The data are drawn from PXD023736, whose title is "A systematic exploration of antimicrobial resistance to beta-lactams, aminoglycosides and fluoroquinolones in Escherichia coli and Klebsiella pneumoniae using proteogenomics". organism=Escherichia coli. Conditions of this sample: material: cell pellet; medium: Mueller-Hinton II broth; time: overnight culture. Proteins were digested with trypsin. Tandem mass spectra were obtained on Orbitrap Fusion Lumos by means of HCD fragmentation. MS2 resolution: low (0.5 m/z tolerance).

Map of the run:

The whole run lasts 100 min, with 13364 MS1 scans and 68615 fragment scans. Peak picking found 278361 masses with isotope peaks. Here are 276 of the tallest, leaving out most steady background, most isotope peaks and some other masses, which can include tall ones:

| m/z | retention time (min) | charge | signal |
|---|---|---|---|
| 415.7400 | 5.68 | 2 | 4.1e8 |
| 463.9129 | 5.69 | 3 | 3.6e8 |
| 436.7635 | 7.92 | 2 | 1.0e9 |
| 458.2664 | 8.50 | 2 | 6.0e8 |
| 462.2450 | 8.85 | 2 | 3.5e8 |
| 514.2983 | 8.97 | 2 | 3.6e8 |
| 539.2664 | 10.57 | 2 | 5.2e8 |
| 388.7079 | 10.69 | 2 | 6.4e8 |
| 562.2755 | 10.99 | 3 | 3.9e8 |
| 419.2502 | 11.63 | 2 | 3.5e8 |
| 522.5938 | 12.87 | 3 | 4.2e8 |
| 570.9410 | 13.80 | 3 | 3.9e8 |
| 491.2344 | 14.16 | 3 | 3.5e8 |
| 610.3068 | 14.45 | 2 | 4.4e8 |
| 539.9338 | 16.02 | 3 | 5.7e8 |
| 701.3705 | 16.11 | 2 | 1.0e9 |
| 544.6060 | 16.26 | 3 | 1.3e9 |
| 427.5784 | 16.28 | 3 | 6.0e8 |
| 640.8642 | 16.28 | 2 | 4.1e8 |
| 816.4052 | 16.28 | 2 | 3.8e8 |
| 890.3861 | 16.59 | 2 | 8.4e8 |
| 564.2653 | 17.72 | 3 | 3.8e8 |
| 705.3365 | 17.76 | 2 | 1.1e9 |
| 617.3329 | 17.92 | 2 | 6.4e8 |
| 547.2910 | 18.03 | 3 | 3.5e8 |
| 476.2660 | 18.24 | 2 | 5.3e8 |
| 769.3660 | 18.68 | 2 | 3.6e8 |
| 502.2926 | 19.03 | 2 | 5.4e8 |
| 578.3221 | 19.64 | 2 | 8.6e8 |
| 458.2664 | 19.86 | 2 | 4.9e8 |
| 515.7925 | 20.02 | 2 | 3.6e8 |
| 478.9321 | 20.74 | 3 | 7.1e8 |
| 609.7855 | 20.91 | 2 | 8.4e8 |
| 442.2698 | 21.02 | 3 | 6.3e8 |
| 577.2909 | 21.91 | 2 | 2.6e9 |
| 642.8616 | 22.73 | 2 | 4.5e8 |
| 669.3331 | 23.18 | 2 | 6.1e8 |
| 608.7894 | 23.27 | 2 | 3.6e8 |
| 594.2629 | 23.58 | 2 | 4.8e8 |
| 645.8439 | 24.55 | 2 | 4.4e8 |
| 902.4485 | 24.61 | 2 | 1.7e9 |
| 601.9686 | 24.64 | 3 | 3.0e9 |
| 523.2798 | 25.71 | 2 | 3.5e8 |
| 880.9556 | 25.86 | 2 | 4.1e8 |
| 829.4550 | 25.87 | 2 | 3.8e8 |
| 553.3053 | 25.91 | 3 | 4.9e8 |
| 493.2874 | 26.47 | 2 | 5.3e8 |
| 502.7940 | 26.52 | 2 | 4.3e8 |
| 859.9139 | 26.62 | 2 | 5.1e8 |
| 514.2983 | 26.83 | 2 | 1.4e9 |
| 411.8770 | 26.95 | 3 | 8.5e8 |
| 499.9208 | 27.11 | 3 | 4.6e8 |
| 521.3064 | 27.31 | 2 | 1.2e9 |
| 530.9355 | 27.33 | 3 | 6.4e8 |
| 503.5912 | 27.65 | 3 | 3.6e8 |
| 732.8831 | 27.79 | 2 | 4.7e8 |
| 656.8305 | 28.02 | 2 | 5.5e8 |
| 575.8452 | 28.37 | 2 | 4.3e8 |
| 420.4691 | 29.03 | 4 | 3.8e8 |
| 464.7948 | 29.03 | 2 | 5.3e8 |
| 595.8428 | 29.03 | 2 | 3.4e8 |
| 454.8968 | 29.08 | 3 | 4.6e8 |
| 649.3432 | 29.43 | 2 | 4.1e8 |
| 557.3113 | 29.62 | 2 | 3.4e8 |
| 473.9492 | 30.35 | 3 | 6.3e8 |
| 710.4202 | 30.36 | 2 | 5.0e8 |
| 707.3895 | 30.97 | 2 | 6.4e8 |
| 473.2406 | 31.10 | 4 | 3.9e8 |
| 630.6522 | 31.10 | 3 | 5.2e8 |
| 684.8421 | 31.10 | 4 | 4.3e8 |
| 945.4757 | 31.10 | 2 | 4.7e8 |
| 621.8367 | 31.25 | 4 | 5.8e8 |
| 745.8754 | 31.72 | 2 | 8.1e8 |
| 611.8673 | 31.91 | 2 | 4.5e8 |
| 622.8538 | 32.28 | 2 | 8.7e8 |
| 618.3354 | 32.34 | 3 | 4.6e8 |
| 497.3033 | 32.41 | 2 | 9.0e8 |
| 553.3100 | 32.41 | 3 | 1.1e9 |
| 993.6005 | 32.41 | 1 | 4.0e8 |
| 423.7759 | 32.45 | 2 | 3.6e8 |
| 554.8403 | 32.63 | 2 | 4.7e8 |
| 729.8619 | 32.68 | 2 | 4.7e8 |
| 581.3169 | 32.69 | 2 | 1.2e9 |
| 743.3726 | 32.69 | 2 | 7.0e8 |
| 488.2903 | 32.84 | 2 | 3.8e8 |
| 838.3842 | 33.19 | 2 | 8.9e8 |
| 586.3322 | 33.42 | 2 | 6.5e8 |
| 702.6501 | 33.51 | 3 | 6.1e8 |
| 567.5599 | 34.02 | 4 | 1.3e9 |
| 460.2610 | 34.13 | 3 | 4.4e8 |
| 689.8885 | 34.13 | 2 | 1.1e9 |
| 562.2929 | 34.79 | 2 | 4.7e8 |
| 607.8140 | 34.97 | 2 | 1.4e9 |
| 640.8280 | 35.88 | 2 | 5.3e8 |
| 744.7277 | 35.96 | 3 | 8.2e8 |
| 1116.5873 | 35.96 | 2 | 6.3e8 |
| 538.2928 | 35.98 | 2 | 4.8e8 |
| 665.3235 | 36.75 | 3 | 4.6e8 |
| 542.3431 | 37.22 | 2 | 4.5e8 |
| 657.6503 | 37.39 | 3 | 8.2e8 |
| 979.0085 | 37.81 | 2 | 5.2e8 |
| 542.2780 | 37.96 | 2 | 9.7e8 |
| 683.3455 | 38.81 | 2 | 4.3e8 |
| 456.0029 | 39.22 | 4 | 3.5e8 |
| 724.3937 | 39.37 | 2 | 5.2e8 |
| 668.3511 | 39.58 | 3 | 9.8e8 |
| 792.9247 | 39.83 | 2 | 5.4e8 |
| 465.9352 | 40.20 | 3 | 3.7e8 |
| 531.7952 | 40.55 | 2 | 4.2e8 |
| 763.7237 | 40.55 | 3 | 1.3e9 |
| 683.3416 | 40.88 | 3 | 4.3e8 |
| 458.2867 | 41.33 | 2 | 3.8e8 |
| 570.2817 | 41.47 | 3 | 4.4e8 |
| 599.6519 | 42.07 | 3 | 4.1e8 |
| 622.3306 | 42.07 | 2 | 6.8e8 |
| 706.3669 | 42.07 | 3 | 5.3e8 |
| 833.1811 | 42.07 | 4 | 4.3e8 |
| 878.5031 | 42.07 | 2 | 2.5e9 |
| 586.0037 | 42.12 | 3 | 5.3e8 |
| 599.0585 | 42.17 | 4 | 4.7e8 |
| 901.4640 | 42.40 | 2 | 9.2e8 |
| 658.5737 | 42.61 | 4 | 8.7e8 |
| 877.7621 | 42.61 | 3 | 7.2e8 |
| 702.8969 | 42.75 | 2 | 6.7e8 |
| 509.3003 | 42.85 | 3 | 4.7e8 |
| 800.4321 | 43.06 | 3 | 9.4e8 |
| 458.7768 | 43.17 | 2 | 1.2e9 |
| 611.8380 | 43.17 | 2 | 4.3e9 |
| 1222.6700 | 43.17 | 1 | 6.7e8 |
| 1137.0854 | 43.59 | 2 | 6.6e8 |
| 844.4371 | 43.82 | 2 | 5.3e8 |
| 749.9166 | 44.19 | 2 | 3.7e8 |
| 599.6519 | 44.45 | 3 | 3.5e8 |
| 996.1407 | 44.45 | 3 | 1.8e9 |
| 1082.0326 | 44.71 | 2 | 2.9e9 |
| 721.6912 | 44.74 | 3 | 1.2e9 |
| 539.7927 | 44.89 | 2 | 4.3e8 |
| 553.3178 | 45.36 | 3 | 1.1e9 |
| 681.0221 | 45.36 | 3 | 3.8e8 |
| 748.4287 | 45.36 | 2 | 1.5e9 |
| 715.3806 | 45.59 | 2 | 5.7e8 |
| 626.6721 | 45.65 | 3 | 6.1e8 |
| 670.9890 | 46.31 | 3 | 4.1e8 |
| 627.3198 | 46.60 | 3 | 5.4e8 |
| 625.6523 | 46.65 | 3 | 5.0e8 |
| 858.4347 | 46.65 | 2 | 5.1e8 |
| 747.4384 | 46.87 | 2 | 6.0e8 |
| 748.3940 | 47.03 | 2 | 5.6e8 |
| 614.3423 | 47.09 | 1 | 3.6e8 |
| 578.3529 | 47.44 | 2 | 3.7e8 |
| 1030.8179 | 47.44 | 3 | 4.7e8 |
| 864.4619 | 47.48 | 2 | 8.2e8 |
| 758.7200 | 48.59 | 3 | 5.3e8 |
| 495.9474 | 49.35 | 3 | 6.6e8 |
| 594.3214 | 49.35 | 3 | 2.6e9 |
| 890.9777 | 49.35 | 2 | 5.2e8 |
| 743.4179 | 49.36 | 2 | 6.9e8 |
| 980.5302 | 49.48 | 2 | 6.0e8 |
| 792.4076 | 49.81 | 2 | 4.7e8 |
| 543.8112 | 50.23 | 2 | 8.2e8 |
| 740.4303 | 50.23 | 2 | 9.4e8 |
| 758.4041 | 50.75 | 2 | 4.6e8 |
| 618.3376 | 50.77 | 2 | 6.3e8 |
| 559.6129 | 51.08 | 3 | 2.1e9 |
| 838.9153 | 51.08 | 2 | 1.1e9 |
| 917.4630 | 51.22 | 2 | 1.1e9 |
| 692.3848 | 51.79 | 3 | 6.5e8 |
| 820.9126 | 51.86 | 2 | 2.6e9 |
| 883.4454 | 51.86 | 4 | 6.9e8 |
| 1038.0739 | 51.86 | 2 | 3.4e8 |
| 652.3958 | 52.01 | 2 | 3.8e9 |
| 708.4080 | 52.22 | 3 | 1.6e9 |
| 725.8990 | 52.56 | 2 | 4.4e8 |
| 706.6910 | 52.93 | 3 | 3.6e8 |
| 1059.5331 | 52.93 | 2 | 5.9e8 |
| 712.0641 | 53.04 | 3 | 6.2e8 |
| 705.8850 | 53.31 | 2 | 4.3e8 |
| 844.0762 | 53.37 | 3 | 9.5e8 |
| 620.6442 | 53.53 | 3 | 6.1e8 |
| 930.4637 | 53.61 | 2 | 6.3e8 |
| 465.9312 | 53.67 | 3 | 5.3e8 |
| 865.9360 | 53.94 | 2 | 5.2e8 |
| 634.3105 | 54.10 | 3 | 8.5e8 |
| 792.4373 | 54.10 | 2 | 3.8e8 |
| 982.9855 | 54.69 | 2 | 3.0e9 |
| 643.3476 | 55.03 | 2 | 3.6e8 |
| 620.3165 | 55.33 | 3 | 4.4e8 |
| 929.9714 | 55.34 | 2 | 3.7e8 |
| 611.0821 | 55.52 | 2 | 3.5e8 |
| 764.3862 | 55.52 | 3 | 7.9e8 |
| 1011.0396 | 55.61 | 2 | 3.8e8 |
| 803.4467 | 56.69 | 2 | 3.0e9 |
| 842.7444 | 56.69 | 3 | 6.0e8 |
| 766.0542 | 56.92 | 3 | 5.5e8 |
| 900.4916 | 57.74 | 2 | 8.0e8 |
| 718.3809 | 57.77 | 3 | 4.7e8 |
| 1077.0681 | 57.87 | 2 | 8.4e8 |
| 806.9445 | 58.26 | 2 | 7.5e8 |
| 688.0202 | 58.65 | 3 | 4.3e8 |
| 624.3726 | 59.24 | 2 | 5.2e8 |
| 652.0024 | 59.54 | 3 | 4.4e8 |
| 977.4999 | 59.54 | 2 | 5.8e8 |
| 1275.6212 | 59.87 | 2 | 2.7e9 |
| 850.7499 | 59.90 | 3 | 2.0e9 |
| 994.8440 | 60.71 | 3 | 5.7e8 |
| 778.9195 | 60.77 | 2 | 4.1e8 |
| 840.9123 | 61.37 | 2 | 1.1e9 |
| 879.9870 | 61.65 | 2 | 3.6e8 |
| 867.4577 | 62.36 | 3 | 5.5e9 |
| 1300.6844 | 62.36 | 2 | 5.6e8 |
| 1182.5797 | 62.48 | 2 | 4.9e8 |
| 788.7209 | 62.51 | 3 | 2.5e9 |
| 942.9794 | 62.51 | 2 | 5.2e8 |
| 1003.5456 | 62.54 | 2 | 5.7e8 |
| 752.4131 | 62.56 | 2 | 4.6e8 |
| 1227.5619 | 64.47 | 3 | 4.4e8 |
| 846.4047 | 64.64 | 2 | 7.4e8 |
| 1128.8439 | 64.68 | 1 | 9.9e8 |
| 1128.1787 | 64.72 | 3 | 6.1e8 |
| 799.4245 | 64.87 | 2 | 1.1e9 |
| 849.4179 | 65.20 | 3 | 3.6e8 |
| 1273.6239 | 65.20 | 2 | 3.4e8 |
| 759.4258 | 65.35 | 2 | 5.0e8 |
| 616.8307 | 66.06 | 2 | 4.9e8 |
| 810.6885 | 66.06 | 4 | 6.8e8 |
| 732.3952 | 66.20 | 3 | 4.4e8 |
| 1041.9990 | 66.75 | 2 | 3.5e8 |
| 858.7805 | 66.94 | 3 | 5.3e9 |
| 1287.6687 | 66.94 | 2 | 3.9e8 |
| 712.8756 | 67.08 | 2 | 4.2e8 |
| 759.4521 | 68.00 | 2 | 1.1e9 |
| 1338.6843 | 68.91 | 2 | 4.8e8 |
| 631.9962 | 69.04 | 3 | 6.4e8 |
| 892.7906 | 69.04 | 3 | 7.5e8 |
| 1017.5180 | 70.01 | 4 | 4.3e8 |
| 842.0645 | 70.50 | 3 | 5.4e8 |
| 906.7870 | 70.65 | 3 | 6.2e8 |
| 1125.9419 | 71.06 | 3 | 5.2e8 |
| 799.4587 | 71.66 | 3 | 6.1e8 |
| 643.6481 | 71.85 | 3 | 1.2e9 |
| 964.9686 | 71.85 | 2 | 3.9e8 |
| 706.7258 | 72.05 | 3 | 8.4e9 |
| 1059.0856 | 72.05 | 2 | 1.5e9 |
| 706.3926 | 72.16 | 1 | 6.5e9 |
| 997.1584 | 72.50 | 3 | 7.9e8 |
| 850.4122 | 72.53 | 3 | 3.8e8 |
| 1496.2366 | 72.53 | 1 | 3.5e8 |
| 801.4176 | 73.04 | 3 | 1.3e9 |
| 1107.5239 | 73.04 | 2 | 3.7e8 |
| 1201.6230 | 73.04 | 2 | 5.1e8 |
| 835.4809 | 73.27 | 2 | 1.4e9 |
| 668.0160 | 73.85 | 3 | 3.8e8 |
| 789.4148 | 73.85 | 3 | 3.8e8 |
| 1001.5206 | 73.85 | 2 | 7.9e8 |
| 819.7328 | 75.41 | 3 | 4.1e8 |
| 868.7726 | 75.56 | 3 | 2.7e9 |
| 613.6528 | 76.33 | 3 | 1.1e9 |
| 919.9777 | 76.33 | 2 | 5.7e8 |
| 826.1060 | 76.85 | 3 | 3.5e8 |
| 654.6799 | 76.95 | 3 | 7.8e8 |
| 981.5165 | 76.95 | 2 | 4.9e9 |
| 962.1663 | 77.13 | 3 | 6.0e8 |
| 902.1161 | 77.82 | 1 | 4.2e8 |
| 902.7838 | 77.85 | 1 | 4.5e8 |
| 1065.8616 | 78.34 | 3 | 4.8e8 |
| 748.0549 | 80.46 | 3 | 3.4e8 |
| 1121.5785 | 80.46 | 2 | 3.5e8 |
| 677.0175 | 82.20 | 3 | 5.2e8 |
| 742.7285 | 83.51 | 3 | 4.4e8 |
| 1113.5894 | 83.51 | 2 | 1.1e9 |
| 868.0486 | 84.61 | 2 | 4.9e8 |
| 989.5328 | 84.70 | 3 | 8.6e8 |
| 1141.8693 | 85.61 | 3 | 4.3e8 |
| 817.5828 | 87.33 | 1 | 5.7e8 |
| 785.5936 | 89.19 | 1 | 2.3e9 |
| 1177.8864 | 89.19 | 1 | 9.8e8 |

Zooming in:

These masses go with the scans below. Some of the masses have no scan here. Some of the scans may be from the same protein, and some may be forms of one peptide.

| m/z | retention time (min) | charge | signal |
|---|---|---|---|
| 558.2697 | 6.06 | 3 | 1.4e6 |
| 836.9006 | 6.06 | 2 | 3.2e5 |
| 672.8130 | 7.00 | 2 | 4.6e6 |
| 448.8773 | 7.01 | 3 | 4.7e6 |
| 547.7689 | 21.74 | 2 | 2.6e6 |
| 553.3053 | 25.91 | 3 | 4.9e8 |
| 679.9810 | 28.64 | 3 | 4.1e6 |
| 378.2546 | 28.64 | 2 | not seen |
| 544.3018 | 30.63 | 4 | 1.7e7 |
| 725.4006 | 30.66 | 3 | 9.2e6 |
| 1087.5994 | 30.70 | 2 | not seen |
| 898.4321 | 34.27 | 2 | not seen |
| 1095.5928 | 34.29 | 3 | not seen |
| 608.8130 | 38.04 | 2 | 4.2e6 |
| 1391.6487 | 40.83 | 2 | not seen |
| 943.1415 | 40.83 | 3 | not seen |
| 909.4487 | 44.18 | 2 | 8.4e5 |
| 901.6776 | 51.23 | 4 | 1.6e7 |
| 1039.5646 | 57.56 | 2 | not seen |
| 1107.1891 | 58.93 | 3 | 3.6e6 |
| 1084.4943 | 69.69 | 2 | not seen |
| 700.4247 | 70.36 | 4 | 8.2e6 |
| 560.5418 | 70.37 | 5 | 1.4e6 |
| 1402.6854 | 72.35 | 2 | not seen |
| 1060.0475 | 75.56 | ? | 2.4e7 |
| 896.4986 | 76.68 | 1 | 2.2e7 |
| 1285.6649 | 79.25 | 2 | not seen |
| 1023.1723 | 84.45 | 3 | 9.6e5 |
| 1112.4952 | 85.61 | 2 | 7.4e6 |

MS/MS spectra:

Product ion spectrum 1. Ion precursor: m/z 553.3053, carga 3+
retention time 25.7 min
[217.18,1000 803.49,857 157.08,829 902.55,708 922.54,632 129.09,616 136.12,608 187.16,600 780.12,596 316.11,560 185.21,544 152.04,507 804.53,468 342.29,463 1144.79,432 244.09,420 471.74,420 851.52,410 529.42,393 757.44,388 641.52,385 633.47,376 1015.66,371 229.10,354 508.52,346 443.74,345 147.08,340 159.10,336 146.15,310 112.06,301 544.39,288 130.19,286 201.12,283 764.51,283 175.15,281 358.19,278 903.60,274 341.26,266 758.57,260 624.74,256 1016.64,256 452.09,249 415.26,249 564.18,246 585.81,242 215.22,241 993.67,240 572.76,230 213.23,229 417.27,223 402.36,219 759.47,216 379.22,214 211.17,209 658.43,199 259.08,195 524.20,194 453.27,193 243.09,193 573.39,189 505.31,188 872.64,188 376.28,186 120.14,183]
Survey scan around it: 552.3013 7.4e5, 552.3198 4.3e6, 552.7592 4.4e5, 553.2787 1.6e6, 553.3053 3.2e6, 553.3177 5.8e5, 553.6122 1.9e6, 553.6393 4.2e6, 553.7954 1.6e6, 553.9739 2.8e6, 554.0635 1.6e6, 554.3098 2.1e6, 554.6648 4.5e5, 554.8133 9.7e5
Identified fragments:
* 147.08 = y1
* 376.28 = y3
* 505.31 = y4
* 633.47 = y5
* 803.49 = y7
* 402.36 = y7 2+
* 902.55 = y8
* 452.09 = y8 2+
* 1015.66 = y9
* 508.52 = y9 2+
* 1144.79 = y10
* 572.76 = y10 2+
* 780.12 = y14 2+
* 157.08 = b2
* 415.26 = b4
* 358.19 = y3-H2O
* 129.09 = a2 or y1-H2O
* 804.53 = y7 isotope
* 903.60 = y8 isotope
* 1016.64 = y9 isotope
Proposed peptides:
1. VGEEVEIVGIKETQK [99%]
Source protein: Elongation factor Tu (tufA, P0A6N3)

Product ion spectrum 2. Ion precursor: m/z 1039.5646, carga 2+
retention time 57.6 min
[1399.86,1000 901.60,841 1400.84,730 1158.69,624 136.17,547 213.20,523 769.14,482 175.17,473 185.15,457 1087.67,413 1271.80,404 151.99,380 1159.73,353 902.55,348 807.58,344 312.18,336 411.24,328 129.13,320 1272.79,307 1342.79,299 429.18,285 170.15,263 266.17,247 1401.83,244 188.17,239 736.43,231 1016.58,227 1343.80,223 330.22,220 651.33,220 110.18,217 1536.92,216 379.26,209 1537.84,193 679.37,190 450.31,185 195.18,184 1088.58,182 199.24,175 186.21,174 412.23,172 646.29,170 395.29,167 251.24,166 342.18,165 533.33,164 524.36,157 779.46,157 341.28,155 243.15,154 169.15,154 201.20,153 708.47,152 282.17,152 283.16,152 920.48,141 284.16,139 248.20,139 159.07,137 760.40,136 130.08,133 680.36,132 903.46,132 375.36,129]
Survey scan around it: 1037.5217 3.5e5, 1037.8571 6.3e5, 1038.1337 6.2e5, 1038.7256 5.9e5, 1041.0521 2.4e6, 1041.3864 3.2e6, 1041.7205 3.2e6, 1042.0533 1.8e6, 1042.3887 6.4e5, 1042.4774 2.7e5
Identified fragments:
* 175.17 = y1
* 375.36 = y3
* 533.33 = y5
* 646.29 = y6
* 901.60 = y9
* 1016.58 = y10
* 1087.67 = y11
* 1158.69 = y12
* 1271.80 = y13
* 1342.79 = y14
* 1399.86 = y15
* 1536.92 = y16
* 769.14 = y16 2+
* 213.20 = b2
* 342.18 = b3
* 429.18 = b4
* 679.37 = b6
* 736.43 = b7
* 807.58 = b8
* 920.48 = b9
* 195.18 = b2-H2O
* 411.24 = b4-H2O
* 524.36 = b5-H2O
* 185.15 = a2
* 708.47 = a7
* 779.46 = a8
* 110.18 = Imm-H
* 902.55 = y9 isotope
* 1088.58 = y11 isotope
* 1159.73 = y12 isotope
* 1272.79 = y13 isotope
* 1343.80 = y14 isotope
* 1400.84 = y15 isotope
* 1537.84 = y16 isotope
Proposed peptides:
1. VLESLHGALAADAALLSAAER [99%]
Source protein: Chaperone protein HscA (hscA, P0A6Z2)

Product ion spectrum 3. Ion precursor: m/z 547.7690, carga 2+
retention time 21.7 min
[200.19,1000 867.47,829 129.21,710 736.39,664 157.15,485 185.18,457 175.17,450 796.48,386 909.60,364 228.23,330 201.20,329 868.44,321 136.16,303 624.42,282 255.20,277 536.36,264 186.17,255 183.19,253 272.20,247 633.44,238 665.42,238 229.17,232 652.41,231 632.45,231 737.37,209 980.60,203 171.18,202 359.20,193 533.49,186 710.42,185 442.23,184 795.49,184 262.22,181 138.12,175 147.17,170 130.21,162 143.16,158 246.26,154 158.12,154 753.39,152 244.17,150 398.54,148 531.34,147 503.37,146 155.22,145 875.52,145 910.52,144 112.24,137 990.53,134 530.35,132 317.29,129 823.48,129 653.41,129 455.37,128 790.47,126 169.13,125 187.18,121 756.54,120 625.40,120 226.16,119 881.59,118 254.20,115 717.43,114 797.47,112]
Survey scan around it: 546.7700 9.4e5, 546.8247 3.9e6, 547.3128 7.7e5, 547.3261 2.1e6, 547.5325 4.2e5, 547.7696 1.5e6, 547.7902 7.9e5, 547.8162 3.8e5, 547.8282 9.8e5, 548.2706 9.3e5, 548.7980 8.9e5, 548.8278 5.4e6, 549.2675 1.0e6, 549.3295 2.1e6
Identified fragments:
* 175.17 = y1
* 272.20 = y2
* 536.36 = y4
* 665.42 = y5
* 736.39 = y6
* 867.47 = y7
* 980.60 = y8
* 228.23 = b2
* 359.20 = b3
* 823.48 = b7
* 157.15 = y1-H2O
* 254.20 = y2-H2O
* 255.20 = y2-NH3
* 200.19 = a2
* 531.34 = a5
* 136.16 = Imm-Y
* 737.37 = y6 isotope
* 868.44 = y7 isotope
Proposed peptides:
1. NLMAETYPR [99%]
Source protein: Cytochrome bd-II ubiquinol oxidase subunit 1 (appC, P26459)

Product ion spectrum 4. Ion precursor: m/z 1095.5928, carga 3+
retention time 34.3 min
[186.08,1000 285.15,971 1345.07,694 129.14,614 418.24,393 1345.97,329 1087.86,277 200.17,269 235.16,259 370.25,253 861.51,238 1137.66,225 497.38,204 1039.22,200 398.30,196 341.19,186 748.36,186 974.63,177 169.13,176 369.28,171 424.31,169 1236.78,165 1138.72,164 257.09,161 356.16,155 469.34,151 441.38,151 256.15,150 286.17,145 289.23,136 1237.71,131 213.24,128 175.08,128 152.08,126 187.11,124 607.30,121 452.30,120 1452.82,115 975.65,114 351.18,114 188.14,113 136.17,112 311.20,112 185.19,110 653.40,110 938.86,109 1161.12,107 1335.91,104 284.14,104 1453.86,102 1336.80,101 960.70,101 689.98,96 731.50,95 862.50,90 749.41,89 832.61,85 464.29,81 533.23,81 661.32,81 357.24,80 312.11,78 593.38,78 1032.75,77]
Identified fragments:
* 175.08 = y1
* 289.23 = y3
* 418.24 = y4
* 533.23 = y5
* 661.32 = y6
* 748.36 = y7
* 861.51 = y8
* 974.63 = y9
* 1137.66 = y10
* 1236.78 = y11
* 1452.82 = y13
* 653.40 = y17 3+
* 1345.07 = y24 2+
* 186.08 = b2
* 285.15 = b3
* 398.30 = b4
* 469.34 = b5
* 960.70 = b18 2+
* 1039.22 = y18-H2O 2+
* 1335.91 = y24-H2O 2+
* 169.13 = b2-NH3
* 452.30 = b5-NH3
* 370.25 = a4
* 441.38 = a5
* 136.17 = Imm-Y
* 749.41 = y7 isotope
* 862.50 = y8 isotope
* 975.65 = y9 isotope
* 1138.72 = y10 isotope
* 1237.71 = y11 isotope
* 1453.86 = y13 isotope
Proposed peptides:
1. GQVLAKPGTIKPHTKFESEVYILSKDEGGR [99%]
Source protein: Elongation factor Tu (tufA, P0A6N3)

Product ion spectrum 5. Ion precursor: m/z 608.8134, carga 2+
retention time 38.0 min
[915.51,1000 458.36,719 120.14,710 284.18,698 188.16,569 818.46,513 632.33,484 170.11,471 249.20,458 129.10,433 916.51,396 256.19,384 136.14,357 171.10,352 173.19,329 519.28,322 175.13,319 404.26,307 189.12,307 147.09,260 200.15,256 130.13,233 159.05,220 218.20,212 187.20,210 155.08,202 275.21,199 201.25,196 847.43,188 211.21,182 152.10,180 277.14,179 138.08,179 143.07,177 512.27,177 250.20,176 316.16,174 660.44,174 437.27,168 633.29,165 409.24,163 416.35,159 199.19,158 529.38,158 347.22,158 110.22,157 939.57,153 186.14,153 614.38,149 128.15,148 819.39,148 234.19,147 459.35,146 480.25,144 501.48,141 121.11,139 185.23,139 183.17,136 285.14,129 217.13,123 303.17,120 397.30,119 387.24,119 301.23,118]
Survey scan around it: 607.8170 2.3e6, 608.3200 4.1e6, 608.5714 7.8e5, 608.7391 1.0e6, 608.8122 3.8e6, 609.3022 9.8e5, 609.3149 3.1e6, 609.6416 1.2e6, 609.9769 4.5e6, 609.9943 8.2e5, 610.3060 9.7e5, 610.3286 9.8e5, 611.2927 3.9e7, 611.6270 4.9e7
Identified fragments:
* 147.09 = y1
* 218.20 = y2
* 275.21 = y3
* 404.26 = y4
* 519.28 = y5
* 632.33 = y6
* 818.46 = y7
* 915.51 = y8
* 458.36 = y8 2+
* 129.10 = y1-H2O
* 200.15 = y2-H2O
* 387.24 = y4-NH3
* 614.38 = y6-H2O
* 284.18 = b3-H2O
* 159.05 = Imm-W
* 633.29 = y6 isotope
* 819.39 = y7 isotope
* 916.51 = y8 isotope
Proposed peptides:
1. STLPWIDEGAK [99%]
Source protein: Uncharacterized protein YggN (yggN, P0ADT1)

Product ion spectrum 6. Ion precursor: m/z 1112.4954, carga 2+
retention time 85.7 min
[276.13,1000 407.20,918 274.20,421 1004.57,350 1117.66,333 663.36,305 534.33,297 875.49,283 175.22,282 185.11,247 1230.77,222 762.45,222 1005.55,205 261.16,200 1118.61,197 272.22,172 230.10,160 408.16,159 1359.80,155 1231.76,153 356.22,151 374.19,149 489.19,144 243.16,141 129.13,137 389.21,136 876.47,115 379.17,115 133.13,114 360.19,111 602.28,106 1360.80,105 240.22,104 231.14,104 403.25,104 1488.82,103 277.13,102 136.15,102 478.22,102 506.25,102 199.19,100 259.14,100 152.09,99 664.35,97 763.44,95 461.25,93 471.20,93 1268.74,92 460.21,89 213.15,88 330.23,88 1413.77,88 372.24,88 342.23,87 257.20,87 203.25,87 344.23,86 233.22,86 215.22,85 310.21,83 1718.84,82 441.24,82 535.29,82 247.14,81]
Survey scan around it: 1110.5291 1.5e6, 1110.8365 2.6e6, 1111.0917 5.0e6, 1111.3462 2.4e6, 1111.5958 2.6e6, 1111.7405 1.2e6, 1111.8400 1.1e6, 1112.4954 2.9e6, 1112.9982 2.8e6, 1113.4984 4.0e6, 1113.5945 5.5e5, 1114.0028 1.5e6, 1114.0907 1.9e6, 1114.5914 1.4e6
Identified fragments:
* 175.22 = y1
* 274.20 = y2
* 403.25 = y3
* 534.33 = y4
* 663.36 = y5
* 762.45 = y6
* 875.49 = y7
* 1004.57 = y8
* 1117.66 = y9
* 1230.77 = y10
* 1359.80 = y11
* 1488.82 = y12
* 1718.84 = y14
* 276.13 = b2
* 407.20 = b3
* 506.25 = b4
* 257.20 = y2-NH3
* 389.21 = b3-H2O
* 133.13 = a1
* 379.17 = a3
* 478.22 = a4
* 408.16 = b3 isotope
* 535.29 = y4 isotope
* 664.35 = y5 isotope
* 763.44 = y6 isotope
* 876.47 = y7 isotope
* 1005.55 = y8 isotope
* 1118.61 = y9 isotope
* 1231.76 = y10 isotope
* 1360.80 = y11 isotope
Proposed peptides:
1. C[Carbamidomethyl]DMVDDEELLELVEMEVR [99%]
Source protein: Elongation factor Tu (tufA, P0A6N3)

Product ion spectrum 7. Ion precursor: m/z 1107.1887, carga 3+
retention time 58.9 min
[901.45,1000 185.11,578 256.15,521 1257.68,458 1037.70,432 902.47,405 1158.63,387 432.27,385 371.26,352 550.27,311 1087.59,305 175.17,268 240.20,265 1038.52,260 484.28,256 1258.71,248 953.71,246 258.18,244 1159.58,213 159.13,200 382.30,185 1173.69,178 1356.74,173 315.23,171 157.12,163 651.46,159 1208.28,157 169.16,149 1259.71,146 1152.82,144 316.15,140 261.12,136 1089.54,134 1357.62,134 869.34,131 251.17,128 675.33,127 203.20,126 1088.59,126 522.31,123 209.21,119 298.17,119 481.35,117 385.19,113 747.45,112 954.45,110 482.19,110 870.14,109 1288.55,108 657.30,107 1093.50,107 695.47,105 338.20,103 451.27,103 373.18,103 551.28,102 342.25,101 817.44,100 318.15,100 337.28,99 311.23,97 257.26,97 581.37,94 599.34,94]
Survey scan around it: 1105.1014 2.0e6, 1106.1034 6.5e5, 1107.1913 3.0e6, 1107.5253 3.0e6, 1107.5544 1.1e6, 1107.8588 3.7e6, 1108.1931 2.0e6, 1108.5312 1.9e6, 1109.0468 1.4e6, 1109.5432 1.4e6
Identified fragments:
* 175.17 = y1
* 432.27 = y3
* 675.33 = y5
* 338.20 = y5 2+
* 901.45 = y7
* 451.27 = y7 2+
* 1087.59 = y8
* 1158.63 = y9
* 1257.68 = y10
* 1356.74 = y11
* 869.34 = y14 2+
* 953.71 = y16 2+
* 1037.70 = y18 2+
* 1152.82 = y20 2+
* 185.11 = b2
* 256.15 = b3
* 657.30 = y5-H2O
* 1089.54 = a10
* 157.12 = y1-H2O or a2
* 747.45 = y12 2+ or b14-H2O 2+
* 159.13 = Imm-W
* 902.47 = y7 isotope
* 1088.59 = y8 isotope
* 1159.58 = y9 isotope
* 1357.62 = y11 isotope
Proposed peptides:
1. LAAMEGEWQTEPAPAPFHVVAWPEQDQER [99%]
Source protein: Cytochrome bd-II ubiquinol oxidase subunit 1 (appC, P26459)

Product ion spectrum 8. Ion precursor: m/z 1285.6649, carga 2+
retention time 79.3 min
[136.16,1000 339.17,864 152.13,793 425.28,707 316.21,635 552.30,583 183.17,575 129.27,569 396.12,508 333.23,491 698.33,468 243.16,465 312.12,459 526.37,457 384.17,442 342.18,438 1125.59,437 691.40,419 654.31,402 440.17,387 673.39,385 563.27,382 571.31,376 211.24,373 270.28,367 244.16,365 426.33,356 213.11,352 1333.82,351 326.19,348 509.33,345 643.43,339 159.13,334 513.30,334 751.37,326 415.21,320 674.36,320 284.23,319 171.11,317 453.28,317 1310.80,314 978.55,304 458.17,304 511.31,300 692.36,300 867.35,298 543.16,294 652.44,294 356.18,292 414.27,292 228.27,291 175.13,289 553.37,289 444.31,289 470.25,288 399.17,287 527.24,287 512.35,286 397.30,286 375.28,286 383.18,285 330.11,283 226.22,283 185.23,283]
Identified fragments:
* 333.23 = y2
* 563.27 = y4
* 691.40 = y5
* 978.55 = y8
* 1333.82 = y12
* 316.21 = b4
* 526.37 = b6
* 654.31 = b7
* 867.35 = b9
* 444.31 = y3-H2O
* 509.33 = b6-NH3
* 751.37 = b8-NH3
* 159.13 = Imm-W
Proposed peptides:
1. SGGNPLQNVLGSLGGLQSSIQTEWK [90%]
Source protein: Uncharacterized protein YggN (yggN, P0ADT1)

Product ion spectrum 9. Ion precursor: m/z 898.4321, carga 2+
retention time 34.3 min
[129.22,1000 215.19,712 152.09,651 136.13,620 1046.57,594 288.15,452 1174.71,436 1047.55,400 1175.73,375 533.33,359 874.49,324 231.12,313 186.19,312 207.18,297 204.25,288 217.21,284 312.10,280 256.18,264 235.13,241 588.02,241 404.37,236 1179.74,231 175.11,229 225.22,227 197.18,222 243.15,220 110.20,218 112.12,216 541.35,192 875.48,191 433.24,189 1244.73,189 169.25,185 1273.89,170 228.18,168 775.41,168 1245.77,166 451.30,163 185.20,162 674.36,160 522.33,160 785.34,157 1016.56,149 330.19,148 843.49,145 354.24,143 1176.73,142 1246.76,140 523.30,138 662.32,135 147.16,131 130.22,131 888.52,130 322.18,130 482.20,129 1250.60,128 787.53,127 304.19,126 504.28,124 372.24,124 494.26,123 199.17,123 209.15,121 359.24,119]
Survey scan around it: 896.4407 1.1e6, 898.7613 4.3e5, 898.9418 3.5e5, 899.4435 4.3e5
Identified fragments: none made
Proposed peptides: not identified

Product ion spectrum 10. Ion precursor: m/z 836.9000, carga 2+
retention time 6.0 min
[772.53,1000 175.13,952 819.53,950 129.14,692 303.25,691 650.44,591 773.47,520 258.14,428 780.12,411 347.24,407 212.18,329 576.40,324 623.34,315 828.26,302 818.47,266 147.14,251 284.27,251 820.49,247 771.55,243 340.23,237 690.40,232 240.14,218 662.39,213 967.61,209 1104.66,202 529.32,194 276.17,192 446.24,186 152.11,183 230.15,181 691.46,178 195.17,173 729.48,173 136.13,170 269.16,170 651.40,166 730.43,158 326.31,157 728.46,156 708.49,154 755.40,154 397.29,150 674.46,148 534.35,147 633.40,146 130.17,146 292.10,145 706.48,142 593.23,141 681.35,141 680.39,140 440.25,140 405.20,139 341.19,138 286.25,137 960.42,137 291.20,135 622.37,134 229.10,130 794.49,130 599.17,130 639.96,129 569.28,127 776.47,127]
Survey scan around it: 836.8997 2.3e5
Identified fragments:
* 147.14 = y1
* 276.17 = y2
* 347.24 = y3
* 576.40 = y5
* 691.46 = y6
* 967.61 = y8
* 1104.66 = y9
* 780.12 = y13 2+
* 212.18 = b2
* 326.31 = b3
* 440.25 = b4
* 569.28 = b5
* 706.48 = b6
* 129.14 = y1-H2O
* 195.17 = b2-NH3
* 674.46 = y11 2+ or y6-NH3
* 828.26 = prec-H2O 2+
* 136.13 = Imm-Y
Proposed peptides:
1. NPNNEHYLDTKAEK [99%]
Source protein: GTP cyclohydrolase-2 (ribA, P0A7I8)

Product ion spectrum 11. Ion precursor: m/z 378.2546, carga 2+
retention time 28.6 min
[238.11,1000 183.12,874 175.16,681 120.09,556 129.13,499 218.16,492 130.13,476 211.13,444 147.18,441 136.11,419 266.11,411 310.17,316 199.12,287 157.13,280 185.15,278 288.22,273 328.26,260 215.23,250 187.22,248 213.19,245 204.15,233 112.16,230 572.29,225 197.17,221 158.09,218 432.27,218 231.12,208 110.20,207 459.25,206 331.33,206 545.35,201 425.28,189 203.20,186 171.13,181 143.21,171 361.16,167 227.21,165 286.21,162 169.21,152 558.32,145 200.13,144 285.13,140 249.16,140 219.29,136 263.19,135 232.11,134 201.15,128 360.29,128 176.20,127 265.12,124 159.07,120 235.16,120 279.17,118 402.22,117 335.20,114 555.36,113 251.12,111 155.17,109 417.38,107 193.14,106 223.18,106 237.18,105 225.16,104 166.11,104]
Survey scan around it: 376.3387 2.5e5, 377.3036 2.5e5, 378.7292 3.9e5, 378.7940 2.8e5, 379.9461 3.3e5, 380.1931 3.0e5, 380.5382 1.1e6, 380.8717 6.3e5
Identified fragments:
* 147.18 = y1
* 361.16 = y3
* 432.27 = y4
* 545.35 = y5
* 211.13 = b2
* 129.13 = y1-H2O
* 193.14 = b2-H2O
* 183.12 = a2
Proposed peptides:
1. IPLATLK [85%]
Source protein: a variant or close relative of Alpha-D-glucose 1-phosphate phosphatase YihX (yihX, P0A8Y3)

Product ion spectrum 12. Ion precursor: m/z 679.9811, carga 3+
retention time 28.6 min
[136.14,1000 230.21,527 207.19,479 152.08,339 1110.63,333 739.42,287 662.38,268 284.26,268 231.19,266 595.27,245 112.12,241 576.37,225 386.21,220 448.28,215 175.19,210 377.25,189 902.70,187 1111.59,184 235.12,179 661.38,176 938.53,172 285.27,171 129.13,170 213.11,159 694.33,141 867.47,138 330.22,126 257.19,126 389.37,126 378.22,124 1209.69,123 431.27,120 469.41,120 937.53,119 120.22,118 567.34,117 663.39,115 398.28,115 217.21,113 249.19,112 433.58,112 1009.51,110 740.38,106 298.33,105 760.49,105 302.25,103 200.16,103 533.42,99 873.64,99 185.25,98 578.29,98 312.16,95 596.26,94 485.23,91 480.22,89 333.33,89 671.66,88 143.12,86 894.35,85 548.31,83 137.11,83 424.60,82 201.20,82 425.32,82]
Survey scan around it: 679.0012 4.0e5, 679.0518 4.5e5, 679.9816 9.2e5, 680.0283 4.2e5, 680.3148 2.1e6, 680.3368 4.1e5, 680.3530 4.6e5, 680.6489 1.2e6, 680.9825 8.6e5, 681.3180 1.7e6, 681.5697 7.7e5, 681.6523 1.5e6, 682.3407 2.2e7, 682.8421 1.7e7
Identified fragments:
* 175.19 = y1
* 377.25 = y3
* 448.28 = y4
* 576.37 = y5
* 739.42 = y6
* 867.47 = y7
* 938.53 = y8
* 1009.51 = y9
* 1110.63 = y10
* 1209.69 = y11
* 902.70 = y16 2+
* 235.12 = b2
* 578.29 = b5
* 431.27 = y4-NH3
* 207.19 = a2
* 136.14 = Imm-Y
* 740.38 = y6 isotope
* 1111.59 = y10 isotope
Proposed peptides:
1. YAPDMNHVTAAQYQAAMR [99%]
Source protein: Cytochrome bd-II ubiquinol oxidase subunit 1 (appC, P26459)

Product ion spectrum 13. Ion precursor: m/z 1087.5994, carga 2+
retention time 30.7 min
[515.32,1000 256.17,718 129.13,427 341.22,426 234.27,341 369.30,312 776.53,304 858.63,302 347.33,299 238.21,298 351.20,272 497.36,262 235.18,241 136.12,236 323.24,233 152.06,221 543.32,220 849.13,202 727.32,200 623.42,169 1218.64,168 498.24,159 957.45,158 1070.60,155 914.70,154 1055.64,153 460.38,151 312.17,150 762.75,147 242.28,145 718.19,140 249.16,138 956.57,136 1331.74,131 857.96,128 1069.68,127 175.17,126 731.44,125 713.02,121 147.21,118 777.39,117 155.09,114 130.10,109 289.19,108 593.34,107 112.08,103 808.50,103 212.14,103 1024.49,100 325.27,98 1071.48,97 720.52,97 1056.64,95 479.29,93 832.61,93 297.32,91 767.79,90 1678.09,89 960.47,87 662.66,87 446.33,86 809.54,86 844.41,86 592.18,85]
Identified fragments:
* 147.21 = y1
* 234.27 = y2
* 347.33 = y3
* 460.38 = y4
* 623.42 = y5
* 1678.09 = y14
* 155.09 = b2
* 256.17 = b3
* 369.30 = b4
* 497.36 = b5
* 731.44 = b7
* 832.61 = b8
* 776.53 = b14 2+
* 857.96 = b15 2+
* 914.70 = b16 2+
* 129.13 = y1-H2O
* 238.21 = b3-H2O
* 351.20 = b4-H2O
* 479.29 = b5-H2O
* 1218.64 = b11-H2O
* 341.22 = a4
* 136.12 = Imm-Y
Proposed peptides:
1. PGTIKPHTKFESEVYILSK [99%]
Source protein: Elongation factor Tu (tufA, P0A6N3)

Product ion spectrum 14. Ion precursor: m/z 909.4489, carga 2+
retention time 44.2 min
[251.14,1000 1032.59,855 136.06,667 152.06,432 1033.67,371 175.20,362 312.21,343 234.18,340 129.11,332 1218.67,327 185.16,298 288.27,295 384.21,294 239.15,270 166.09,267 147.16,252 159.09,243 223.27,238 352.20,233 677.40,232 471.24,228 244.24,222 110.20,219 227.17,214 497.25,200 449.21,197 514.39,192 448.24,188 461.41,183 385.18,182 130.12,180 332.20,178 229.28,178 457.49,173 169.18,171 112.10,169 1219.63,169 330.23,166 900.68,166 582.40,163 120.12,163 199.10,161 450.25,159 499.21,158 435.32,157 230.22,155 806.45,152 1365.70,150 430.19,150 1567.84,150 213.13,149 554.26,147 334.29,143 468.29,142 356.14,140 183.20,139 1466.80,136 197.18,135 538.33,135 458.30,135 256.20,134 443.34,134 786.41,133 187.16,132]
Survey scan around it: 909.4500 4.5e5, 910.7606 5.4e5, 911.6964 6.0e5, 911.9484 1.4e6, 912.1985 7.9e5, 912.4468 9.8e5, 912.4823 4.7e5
Identified fragments:
* 175.20 = y1
* 288.27 = y2
* 514.39 = y4
* 677.40 = y5
* 806.45 = y6
* 468.29 = y7 2+
* 1032.59 = y8
* 1218.67 = y9
* 1365.70 = y10
* 1466.80 = y11
* 1567.84 = y12
* 251.14 = b2
* 352.20 = b3
* 786.41 = b6
* 497.25 = y4-NH3
* 334.29 = b3-H2O
* 435.32 = b4-H2O
* 582.40 = b5-H2O
* 223.27 = a2
* 900.68 = prec-H2O 2+
* 110.20 = Imm-H
* 120.12 = Imm-F
* 136.06 = Imm-Y
* 159.09 = Imm-W
* 1033.67 = y8 isotope
* 1219.63 = y9 isotope
Proposed peptides:
1. LHTTFWPEEYPEIR [99%]
Source protein: Alpha-D-glucose 1-phosphate phosphatase YihX (yihX, P0A8Y3)

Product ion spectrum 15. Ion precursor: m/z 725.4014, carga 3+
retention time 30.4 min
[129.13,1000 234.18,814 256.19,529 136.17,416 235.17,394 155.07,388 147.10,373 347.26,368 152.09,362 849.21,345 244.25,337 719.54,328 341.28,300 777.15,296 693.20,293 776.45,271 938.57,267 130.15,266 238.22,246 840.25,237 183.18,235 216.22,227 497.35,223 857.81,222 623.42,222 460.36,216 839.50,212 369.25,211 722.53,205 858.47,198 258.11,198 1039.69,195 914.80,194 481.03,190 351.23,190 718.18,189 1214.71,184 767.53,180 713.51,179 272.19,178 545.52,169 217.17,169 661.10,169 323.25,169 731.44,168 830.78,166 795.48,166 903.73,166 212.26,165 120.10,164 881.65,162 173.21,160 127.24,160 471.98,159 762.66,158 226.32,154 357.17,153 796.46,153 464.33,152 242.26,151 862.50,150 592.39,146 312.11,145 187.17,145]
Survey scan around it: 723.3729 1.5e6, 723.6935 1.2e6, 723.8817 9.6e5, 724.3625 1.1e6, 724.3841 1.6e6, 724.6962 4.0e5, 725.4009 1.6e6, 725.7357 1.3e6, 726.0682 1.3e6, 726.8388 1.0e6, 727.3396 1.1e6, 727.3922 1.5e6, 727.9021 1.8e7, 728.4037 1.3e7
The same neutral mass as scan 13, in a different charge state and at about the same time. Recurring here: that scan's b7, b14 2+, b16 2+, y1, y2, y3, y4 and y5.
Identified fragments:
* 147.10 = y1
* 234.18 = y2
* 347.26 = y3
* 460.36 = y4
* 623.42 = y5
* 938.57 = y8
* 1214.71 = y10
* 839.50 = y14 2+
* 903.73 = y15 2+
* 155.07 = b2
* 256.19 = b3
* 369.25 = b4
* 497.35 = b5
* 731.44 = b7
* 481.03 = b9 2+
* 776.45 = b14 2+
* 914.80 = b16 2+
* 129.13 = y1-H2O
* 238.22 = b3-H2O
* 351.23 = b4-H2O
* 471.98 = b9-H2O 2+
* 545.52 = b10-H2O 2+
* 767.53 = b14-H2O 2+
* 849.21 = b15-H2O 2+
* 341.28 = a4
* 713.51 = b7-H2O or y12-H2O 2+
* 722.53 = y6 or y12 2+
* 719.54 = prec-H2O 3+
* 120.10 = Imm-F
* 136.17 = Imm-Y
Proposed peptides:
1. PGTIKPHTKFESEVYILSK [99%]
Source protein: Elongation factor Tu (tufA, P0A6N3)

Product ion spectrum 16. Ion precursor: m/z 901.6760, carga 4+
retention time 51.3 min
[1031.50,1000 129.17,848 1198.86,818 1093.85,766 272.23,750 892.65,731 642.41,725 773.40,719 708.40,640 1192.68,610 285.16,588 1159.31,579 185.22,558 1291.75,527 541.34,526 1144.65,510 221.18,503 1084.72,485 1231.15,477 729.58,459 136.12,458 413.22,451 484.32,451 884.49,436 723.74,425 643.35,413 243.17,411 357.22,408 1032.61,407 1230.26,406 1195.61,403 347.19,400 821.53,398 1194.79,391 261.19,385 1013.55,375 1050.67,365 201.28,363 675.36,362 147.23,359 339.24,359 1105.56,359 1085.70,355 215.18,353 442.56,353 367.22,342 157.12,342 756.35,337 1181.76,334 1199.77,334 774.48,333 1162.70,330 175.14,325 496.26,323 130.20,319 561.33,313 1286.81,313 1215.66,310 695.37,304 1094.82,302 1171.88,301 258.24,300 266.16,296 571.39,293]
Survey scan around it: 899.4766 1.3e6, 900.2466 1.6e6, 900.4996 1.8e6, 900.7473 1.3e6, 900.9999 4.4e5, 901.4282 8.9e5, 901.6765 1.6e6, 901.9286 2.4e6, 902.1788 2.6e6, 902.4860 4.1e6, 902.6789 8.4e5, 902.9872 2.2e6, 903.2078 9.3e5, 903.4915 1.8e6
Identified fragments:
* 147.23 = y1
* 347.19 = y3
* 484.32 = y4
* 541.34 = y5
* 642.41 = y6
* 773.40 = y7
* 1144.65 = y10
* 1215.66 = y11
* 1171.88 = y21 2+
* 285.16 = b2
* 413.22 = b3
* 675.36 = b5
* 1093.85 = b18 2+
* 1159.31 = b19 2+
* 1194.79 = b20 2+
* 1230.26 = b21 2+
* 129.17 = y1-H2O
* 884.49 = b7-H2O or y8-H2O
* 1031.50 = y9 or b8
* 1286.81 = y23 2+ or b22 2+
* 774.48 = y7 isotope
Proposed peptides:
1. M[Oxidation]HQFDKVEMVQIVRPEDSMAALEEMTGHAEK via the M+1 peak [90%]
Source protein: Serine--tRNA ligase (serS, P0A8L3)

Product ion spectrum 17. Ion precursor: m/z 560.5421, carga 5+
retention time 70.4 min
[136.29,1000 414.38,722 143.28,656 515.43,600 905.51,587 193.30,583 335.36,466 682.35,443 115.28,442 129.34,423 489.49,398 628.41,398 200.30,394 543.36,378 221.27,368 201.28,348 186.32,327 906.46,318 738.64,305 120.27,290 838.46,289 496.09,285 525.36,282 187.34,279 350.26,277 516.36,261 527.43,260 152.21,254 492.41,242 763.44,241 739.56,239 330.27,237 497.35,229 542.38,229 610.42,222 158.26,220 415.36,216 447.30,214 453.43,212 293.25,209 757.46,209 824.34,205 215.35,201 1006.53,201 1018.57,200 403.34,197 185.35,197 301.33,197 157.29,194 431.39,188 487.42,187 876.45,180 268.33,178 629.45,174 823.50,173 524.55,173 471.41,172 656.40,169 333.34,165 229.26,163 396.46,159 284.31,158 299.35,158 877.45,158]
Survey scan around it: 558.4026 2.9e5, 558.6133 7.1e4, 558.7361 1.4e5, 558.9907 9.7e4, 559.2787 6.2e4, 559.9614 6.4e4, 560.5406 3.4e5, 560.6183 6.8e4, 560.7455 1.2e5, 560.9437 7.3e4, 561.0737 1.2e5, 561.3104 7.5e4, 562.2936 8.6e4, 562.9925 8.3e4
Identified fragments:
* 414.38 = y4
* 610.42 = y6
* 738.64 = y7
* 527.43 = y10 2+
* 682.35 = y13 2+
* 823.50 = y16 2+
* 186.32 = b2
* 333.34 = b3
* 129.34 = y1-H2O
* 299.35 = y3-H2O
* 396.46 = y4-H2O
* 158.26 = a2
* 120.27 = Imm-F
* 415.36 = y4 isotope
Proposed peptides:
1. NAFALKIPALLGILATHSLDKPVPGLK via the M+1 peak [90%]
Source protein: Cytochrome bd-II ubiquinol oxidase subunit 1 (appC, P26459)

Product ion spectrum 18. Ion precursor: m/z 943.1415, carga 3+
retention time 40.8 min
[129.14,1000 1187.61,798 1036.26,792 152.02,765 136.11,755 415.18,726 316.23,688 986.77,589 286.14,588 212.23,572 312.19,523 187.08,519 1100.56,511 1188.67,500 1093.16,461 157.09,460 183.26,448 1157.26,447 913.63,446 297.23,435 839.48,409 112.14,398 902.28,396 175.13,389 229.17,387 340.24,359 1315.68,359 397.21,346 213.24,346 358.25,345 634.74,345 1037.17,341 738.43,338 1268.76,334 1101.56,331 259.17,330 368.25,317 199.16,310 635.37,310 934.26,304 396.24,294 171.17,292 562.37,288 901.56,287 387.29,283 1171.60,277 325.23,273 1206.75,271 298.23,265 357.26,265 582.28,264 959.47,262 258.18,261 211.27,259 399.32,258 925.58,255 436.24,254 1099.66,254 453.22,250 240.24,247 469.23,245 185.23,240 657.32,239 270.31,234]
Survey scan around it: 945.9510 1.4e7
Identified fragments:
* 175.13 = y1
* 453.22 = y3
* 582.28 = y4
* 738.43 = y6
* 839.48 = y7
* 1100.56 = y9
* 1315.68 = y11
* 901.56 = y15 2+
* 986.77 = y17 2+
* 1036.26 = y18 2+
* 1157.26 = y20 2+
* 1206.75 = y21 2+
* 157.09 = b2
* 286.14 = b3
* 415.18 = b4
* 436.24 = y3-NH3
* 397.21 = b4-H2O
* 129.14 = a2
* 258.18 = a3
* 387.29 = a4
* 1187.61 = y10 or b22 2+
* 1101.56 = y9 isotope
Proposed peptides:
1. VGEEVEIVGIKETQKSTC[Carbamidomethyl]TGVEMFR via the M+1 peak [90%]
Source protein: Elongation factor Tu (tufA, P0A6N3)

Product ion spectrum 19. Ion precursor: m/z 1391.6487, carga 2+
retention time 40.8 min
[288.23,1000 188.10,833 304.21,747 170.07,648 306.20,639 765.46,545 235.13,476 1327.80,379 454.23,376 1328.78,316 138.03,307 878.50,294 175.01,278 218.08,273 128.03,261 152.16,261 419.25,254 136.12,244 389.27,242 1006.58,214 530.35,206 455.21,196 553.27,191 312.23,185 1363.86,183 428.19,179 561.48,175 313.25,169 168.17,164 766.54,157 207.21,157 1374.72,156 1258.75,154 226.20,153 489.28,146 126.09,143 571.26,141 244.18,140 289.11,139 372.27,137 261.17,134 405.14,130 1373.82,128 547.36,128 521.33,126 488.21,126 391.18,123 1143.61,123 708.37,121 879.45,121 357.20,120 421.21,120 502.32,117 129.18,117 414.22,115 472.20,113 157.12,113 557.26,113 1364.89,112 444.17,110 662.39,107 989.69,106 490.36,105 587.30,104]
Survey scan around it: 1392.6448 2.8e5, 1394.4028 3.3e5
Identified fragments:
* 304.21 = y2
* 708.37 = y6
* 765.46 = y7
* 878.50 = y8
* 1006.58 = y9
* 1143.61 = y10
* 235.13 = b2
* 306.20 = b3
* 547.36 = b5
* 662.39 = b6
* 157.12 = y1-H2O
* 288.23 = b3-H2O
* 530.35 = b5-NH3
* 207.21 = a2
* 419.25 = y3 or b4
* 136.12 = Imm-Y
* 766.54 = y7 isotope
* 879.45 = y8 isotope
Proposed peptides:
1. AYALQDQGYDTVEANHQLGFAADER [90%]
Source protein: GTP cyclohydrolase-2 (ribA, P0A7I8)

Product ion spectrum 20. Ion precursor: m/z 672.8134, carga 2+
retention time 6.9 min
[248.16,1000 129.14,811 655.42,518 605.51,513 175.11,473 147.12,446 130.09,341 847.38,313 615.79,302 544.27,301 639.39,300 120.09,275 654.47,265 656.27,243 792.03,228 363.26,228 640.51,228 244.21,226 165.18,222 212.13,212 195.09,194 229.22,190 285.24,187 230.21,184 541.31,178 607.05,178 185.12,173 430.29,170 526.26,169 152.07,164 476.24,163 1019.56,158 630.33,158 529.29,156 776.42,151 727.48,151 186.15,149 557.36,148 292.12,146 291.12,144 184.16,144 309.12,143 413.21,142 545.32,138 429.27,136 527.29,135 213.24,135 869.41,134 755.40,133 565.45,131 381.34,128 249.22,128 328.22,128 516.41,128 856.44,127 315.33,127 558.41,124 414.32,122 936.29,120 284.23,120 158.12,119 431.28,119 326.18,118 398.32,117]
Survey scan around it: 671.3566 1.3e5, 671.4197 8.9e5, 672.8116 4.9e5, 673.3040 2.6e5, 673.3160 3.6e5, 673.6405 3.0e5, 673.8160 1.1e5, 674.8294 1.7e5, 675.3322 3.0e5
Compared with scan 10, this peptide measures about 328.17 Da lighter. Recurring here: that scan's b2, b3 and y1. Shifted by that mass, divided by the ion's charge: scan 10's y5 to 248.16 (y2 here), y6 to 363.26 (y3 here), y8 to 639.39 (y5 here), y9 to 776.42 (y6 here), y13 2+ to 615.79 (y10 2+ here).
Identified fragments:
* 147.12 = y1
* 248.16 = y2
* 363.26 = y3
* 476.24 = y4
* 639.39 = y5
* 776.42 = y6
* 1019.56 = y8
* 615.79 = y10 2+
* 212.13 = b2
* 326.18 = b3
* 869.41 = b7
* 129.14 = y1-H2O
* 195.09 = b2-NH3
* 309.12 = b3-NH3
* 184.16 = a2
Proposed peptides:
1. NPNNEHYLDTK [99%]
Source protein: GTP cyclohydrolase-2 (ribA, P0A7I8)

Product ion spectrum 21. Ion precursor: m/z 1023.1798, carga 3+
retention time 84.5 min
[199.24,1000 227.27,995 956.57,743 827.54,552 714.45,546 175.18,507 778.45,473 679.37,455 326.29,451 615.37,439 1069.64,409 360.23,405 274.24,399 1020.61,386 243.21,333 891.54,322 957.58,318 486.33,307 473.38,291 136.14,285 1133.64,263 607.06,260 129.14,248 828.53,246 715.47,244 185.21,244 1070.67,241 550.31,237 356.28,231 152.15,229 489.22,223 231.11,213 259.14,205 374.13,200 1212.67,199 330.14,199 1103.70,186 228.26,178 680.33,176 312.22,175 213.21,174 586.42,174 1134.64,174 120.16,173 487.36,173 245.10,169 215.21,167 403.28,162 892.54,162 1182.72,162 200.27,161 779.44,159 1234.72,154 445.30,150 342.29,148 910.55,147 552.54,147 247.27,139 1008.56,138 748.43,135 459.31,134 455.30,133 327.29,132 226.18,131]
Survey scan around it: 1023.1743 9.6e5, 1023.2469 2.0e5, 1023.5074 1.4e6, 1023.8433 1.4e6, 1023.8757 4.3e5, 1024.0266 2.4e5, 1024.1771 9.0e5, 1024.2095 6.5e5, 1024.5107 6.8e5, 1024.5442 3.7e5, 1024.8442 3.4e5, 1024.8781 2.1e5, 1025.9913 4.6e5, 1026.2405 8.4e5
Against scan 6, this peptide measures about 843.54 Da heavier. Shared peaks include scan 6's y1, y2 and y3.
Identified fragments:
* 175.18 = y1
* 274.24 = y2
* 403.28 = y3
* 550.31 = y4
* 679.37 = y5
* 778.45 = y6
* 891.54 = y7
* 1020.61 = y8
* 1133.64 = y9
* 227.27 = b2
* 326.29 = b3
* 473.38 = b4
* 586.42 = b5
* 1103.70 = b9
* 552.54 = b9 2+
* 1234.72 = b10
* 455.30 = b4-H2O
* 199.24 = a2
* 120.16 = Imm-F
* 680.33 = y5 isotope
* 779.44 = y6 isotope
* 892.54 = y7 isotope
* 1134.64 = y9 isotope
Proposed peptides:
1. IIVFLNKC[Carbamidomethyl]DMVDDEELLELVEM[Oxidation]EVR [99%]
Source protein: Elongation factor Tu (tufA, P0A6N3)

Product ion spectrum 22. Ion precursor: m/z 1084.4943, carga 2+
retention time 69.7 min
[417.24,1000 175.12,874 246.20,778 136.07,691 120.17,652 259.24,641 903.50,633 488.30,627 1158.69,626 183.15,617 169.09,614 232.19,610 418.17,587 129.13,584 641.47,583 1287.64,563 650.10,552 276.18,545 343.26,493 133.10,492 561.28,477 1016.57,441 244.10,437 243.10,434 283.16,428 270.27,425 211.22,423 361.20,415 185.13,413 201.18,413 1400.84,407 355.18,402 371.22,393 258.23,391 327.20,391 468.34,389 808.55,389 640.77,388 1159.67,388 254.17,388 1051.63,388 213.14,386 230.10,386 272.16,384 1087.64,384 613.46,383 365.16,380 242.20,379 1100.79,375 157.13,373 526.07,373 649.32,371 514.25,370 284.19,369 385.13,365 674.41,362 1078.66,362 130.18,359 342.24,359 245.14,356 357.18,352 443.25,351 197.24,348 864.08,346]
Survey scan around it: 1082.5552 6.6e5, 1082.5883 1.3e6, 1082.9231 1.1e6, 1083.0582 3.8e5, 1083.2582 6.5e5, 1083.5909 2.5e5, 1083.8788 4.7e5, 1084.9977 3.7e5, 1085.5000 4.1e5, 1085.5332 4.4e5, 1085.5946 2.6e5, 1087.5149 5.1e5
Identified fragments:
* 175.12 = y1
* 232.19 = y2
* 361.20 = y3
* 561.28 = y5
* 674.41 = y6
* 903.50 = y8
* 1016.57 = y9
* 1087.64 = y10
* 1158.69 = y11
* 1287.64 = y12
* 1400.84 = y13
* 276.18 = b2
* 157.13 = y1-H2O
* 133.10 = a1
* 120.17 = Imm-F
* 1159.67 = y11 isotope
Proposed peptides:
1. C[Carbamidomethyl]DC[Carbamidomethyl]GFQLEAALTQIAEEGR [99%]
Source protein: GTP cyclohydrolase-2 (ribA, P0A7I8)

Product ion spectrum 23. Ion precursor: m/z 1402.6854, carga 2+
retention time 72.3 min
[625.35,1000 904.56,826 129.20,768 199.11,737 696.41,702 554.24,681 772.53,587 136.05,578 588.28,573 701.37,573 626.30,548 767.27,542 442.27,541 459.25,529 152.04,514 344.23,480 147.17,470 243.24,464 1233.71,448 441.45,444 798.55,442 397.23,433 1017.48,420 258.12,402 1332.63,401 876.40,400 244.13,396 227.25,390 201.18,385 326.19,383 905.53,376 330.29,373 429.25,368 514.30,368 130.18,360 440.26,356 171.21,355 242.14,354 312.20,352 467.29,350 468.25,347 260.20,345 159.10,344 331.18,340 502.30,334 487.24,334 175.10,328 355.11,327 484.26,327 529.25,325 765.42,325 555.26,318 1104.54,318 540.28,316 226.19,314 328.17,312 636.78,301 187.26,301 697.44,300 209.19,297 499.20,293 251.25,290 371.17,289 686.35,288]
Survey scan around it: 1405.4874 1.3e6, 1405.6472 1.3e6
Identified fragments:
* 147.17 = y1
* 260.20 = y2
* 459.25 = y4
* 588.28 = y5
* 701.37 = y6
* 772.53 = y7
* 554.24 = b5
* 625.35 = b6
* 696.41 = b7
* 767.27 = b8
* 904.56 = b9
* 1017.48 = b10
* 1104.54 = b11
* 1233.71 = b12
* 1332.63 = b13
* 242.14 = y2-H2O
* 555.26 = b5 isotope
* 697.44 = b7 isotope
* 905.53 = b9 isotope
Proposed peptides:
1. [Gln->pyro-Glu]-QVIDDAAAHLSEVAQGDDVDAIEQAIK [98%]
Source protein: Chaperone protein HscA (hscA, P0A6Z2)

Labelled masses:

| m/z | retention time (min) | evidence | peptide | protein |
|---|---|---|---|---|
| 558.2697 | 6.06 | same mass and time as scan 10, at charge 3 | NPNNEHYLDTKAEK | ribA |
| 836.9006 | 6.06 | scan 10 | NPNNEHYLDTKAEK | ribA |
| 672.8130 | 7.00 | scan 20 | NPNNEHYLDTK | ribA |
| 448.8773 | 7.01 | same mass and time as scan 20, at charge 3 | NPNNEHYLDTK | ribA |
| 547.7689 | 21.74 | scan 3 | NLMAETYPR | appC |
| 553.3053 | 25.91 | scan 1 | VGEEVEIVGIKETQK | tufA |
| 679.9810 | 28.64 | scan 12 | YAPDMNHVTAAQYQAAMR | appC |
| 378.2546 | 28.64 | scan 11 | IPLATLK | a variant or close relative of yihX |
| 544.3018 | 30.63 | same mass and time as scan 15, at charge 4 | PGTIKPHTKFESEVYILSK | tufA |
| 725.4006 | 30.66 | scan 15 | PGTIKPHTKFESEVYILSK | tufA |
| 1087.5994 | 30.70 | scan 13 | PGTIKPHTKFESEVYILSK | tufA |
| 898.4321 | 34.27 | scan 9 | unknown | - |
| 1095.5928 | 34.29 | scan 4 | GQVLAKPGTIKPHTKFESEVYILSKDEGGR | tufA |
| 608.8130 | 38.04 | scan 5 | STLPWIDEGAK | yggN |
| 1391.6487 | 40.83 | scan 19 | AYALQDQGYDTVEANHQLGFAADER | ribA |
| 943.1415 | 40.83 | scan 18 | VGEEVEIVGIKETQKSTC[Carbamidomethyl]TGVEMFR via the M+1 peak | tufA |
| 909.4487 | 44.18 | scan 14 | LHTTFWPEEYPEIR | yihX |
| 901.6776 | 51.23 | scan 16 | M[Oxidation]HQFDKVEMVQIVRPEDSMAALEEMTGHAEK via the M+1 peak | serS |
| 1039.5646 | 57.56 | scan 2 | VLESLHGALAADAALLSAAER | hscA |
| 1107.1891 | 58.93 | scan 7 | LAAMEGEWQTEPAPAPFHVVAWPEQDQER | appC |
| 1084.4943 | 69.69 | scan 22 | C[Carbamidomethyl]DC[Carbamidomethyl]GFQLEAALTQIAEEGR | ribA |
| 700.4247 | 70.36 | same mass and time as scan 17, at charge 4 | NAFALKIPALLGILATHSLDKPVPGLK via the M+1 peak | appC |
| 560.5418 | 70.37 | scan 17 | NAFALKIPALLGILATHSLDKPVPGLK via the M+1 peak | appC |
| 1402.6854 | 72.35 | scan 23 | [Gln->pyro-Glu]-QVIDDAAAHLSEVAQGDDVDAIEQAIK | hscA |
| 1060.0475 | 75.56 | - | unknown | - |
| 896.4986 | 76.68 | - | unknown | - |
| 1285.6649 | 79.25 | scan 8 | SGGNPLQNVLGSLGGLQSSIQTEWK | yggN |
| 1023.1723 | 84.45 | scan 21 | IIVFLNKC[Carbamidomethyl]DMVDDEELLELVEM[Oxidation]EVR | tufA |
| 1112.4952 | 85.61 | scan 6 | C[Carbamidomethyl]DMVDDEELLELVEMEVR | tufA |

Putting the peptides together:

- Scans 1, 4, 6, 13, 15, 18 and 21: 6 peptides of Elongation factor Tu (tufA, P0A6N3). These scans cover residues 131-155, 239-263 and 290-319 of its 394 residues.
- Scans 2 and 23: 2 peptides of Chaperone protein HscA (hscA, P0A6Z2). These scans cover residues 539-586 of its 616 residues.
- Scans 3, 7, 12 and 17: 4 peptides of Cytochrome bd-II ubiquinol oxidase subunit 1 (appC, P26459). These scans cover residues 253-317 and 360-377 of its 514 residues.
- Scans 5 and 8: 2 peptides of Uncharacterized protein YggN (yggN, P0ADT1). These scans cover residues 82-92 and 183-207 of its 239 residues.
- Scans 10, 19, 20 and 22: 4 peptides of GTP cyclohydrolase-2 (ribA, P0A7I8). These scans cover residues 65-83, 104-128 and 176-189 of its 196 residues.
- Scans 11 and 14: 2 peptides of Alpha-D-glucose 1-phosphate phosphatase YihX (yihX, P0A8Y3) or of its close relatives.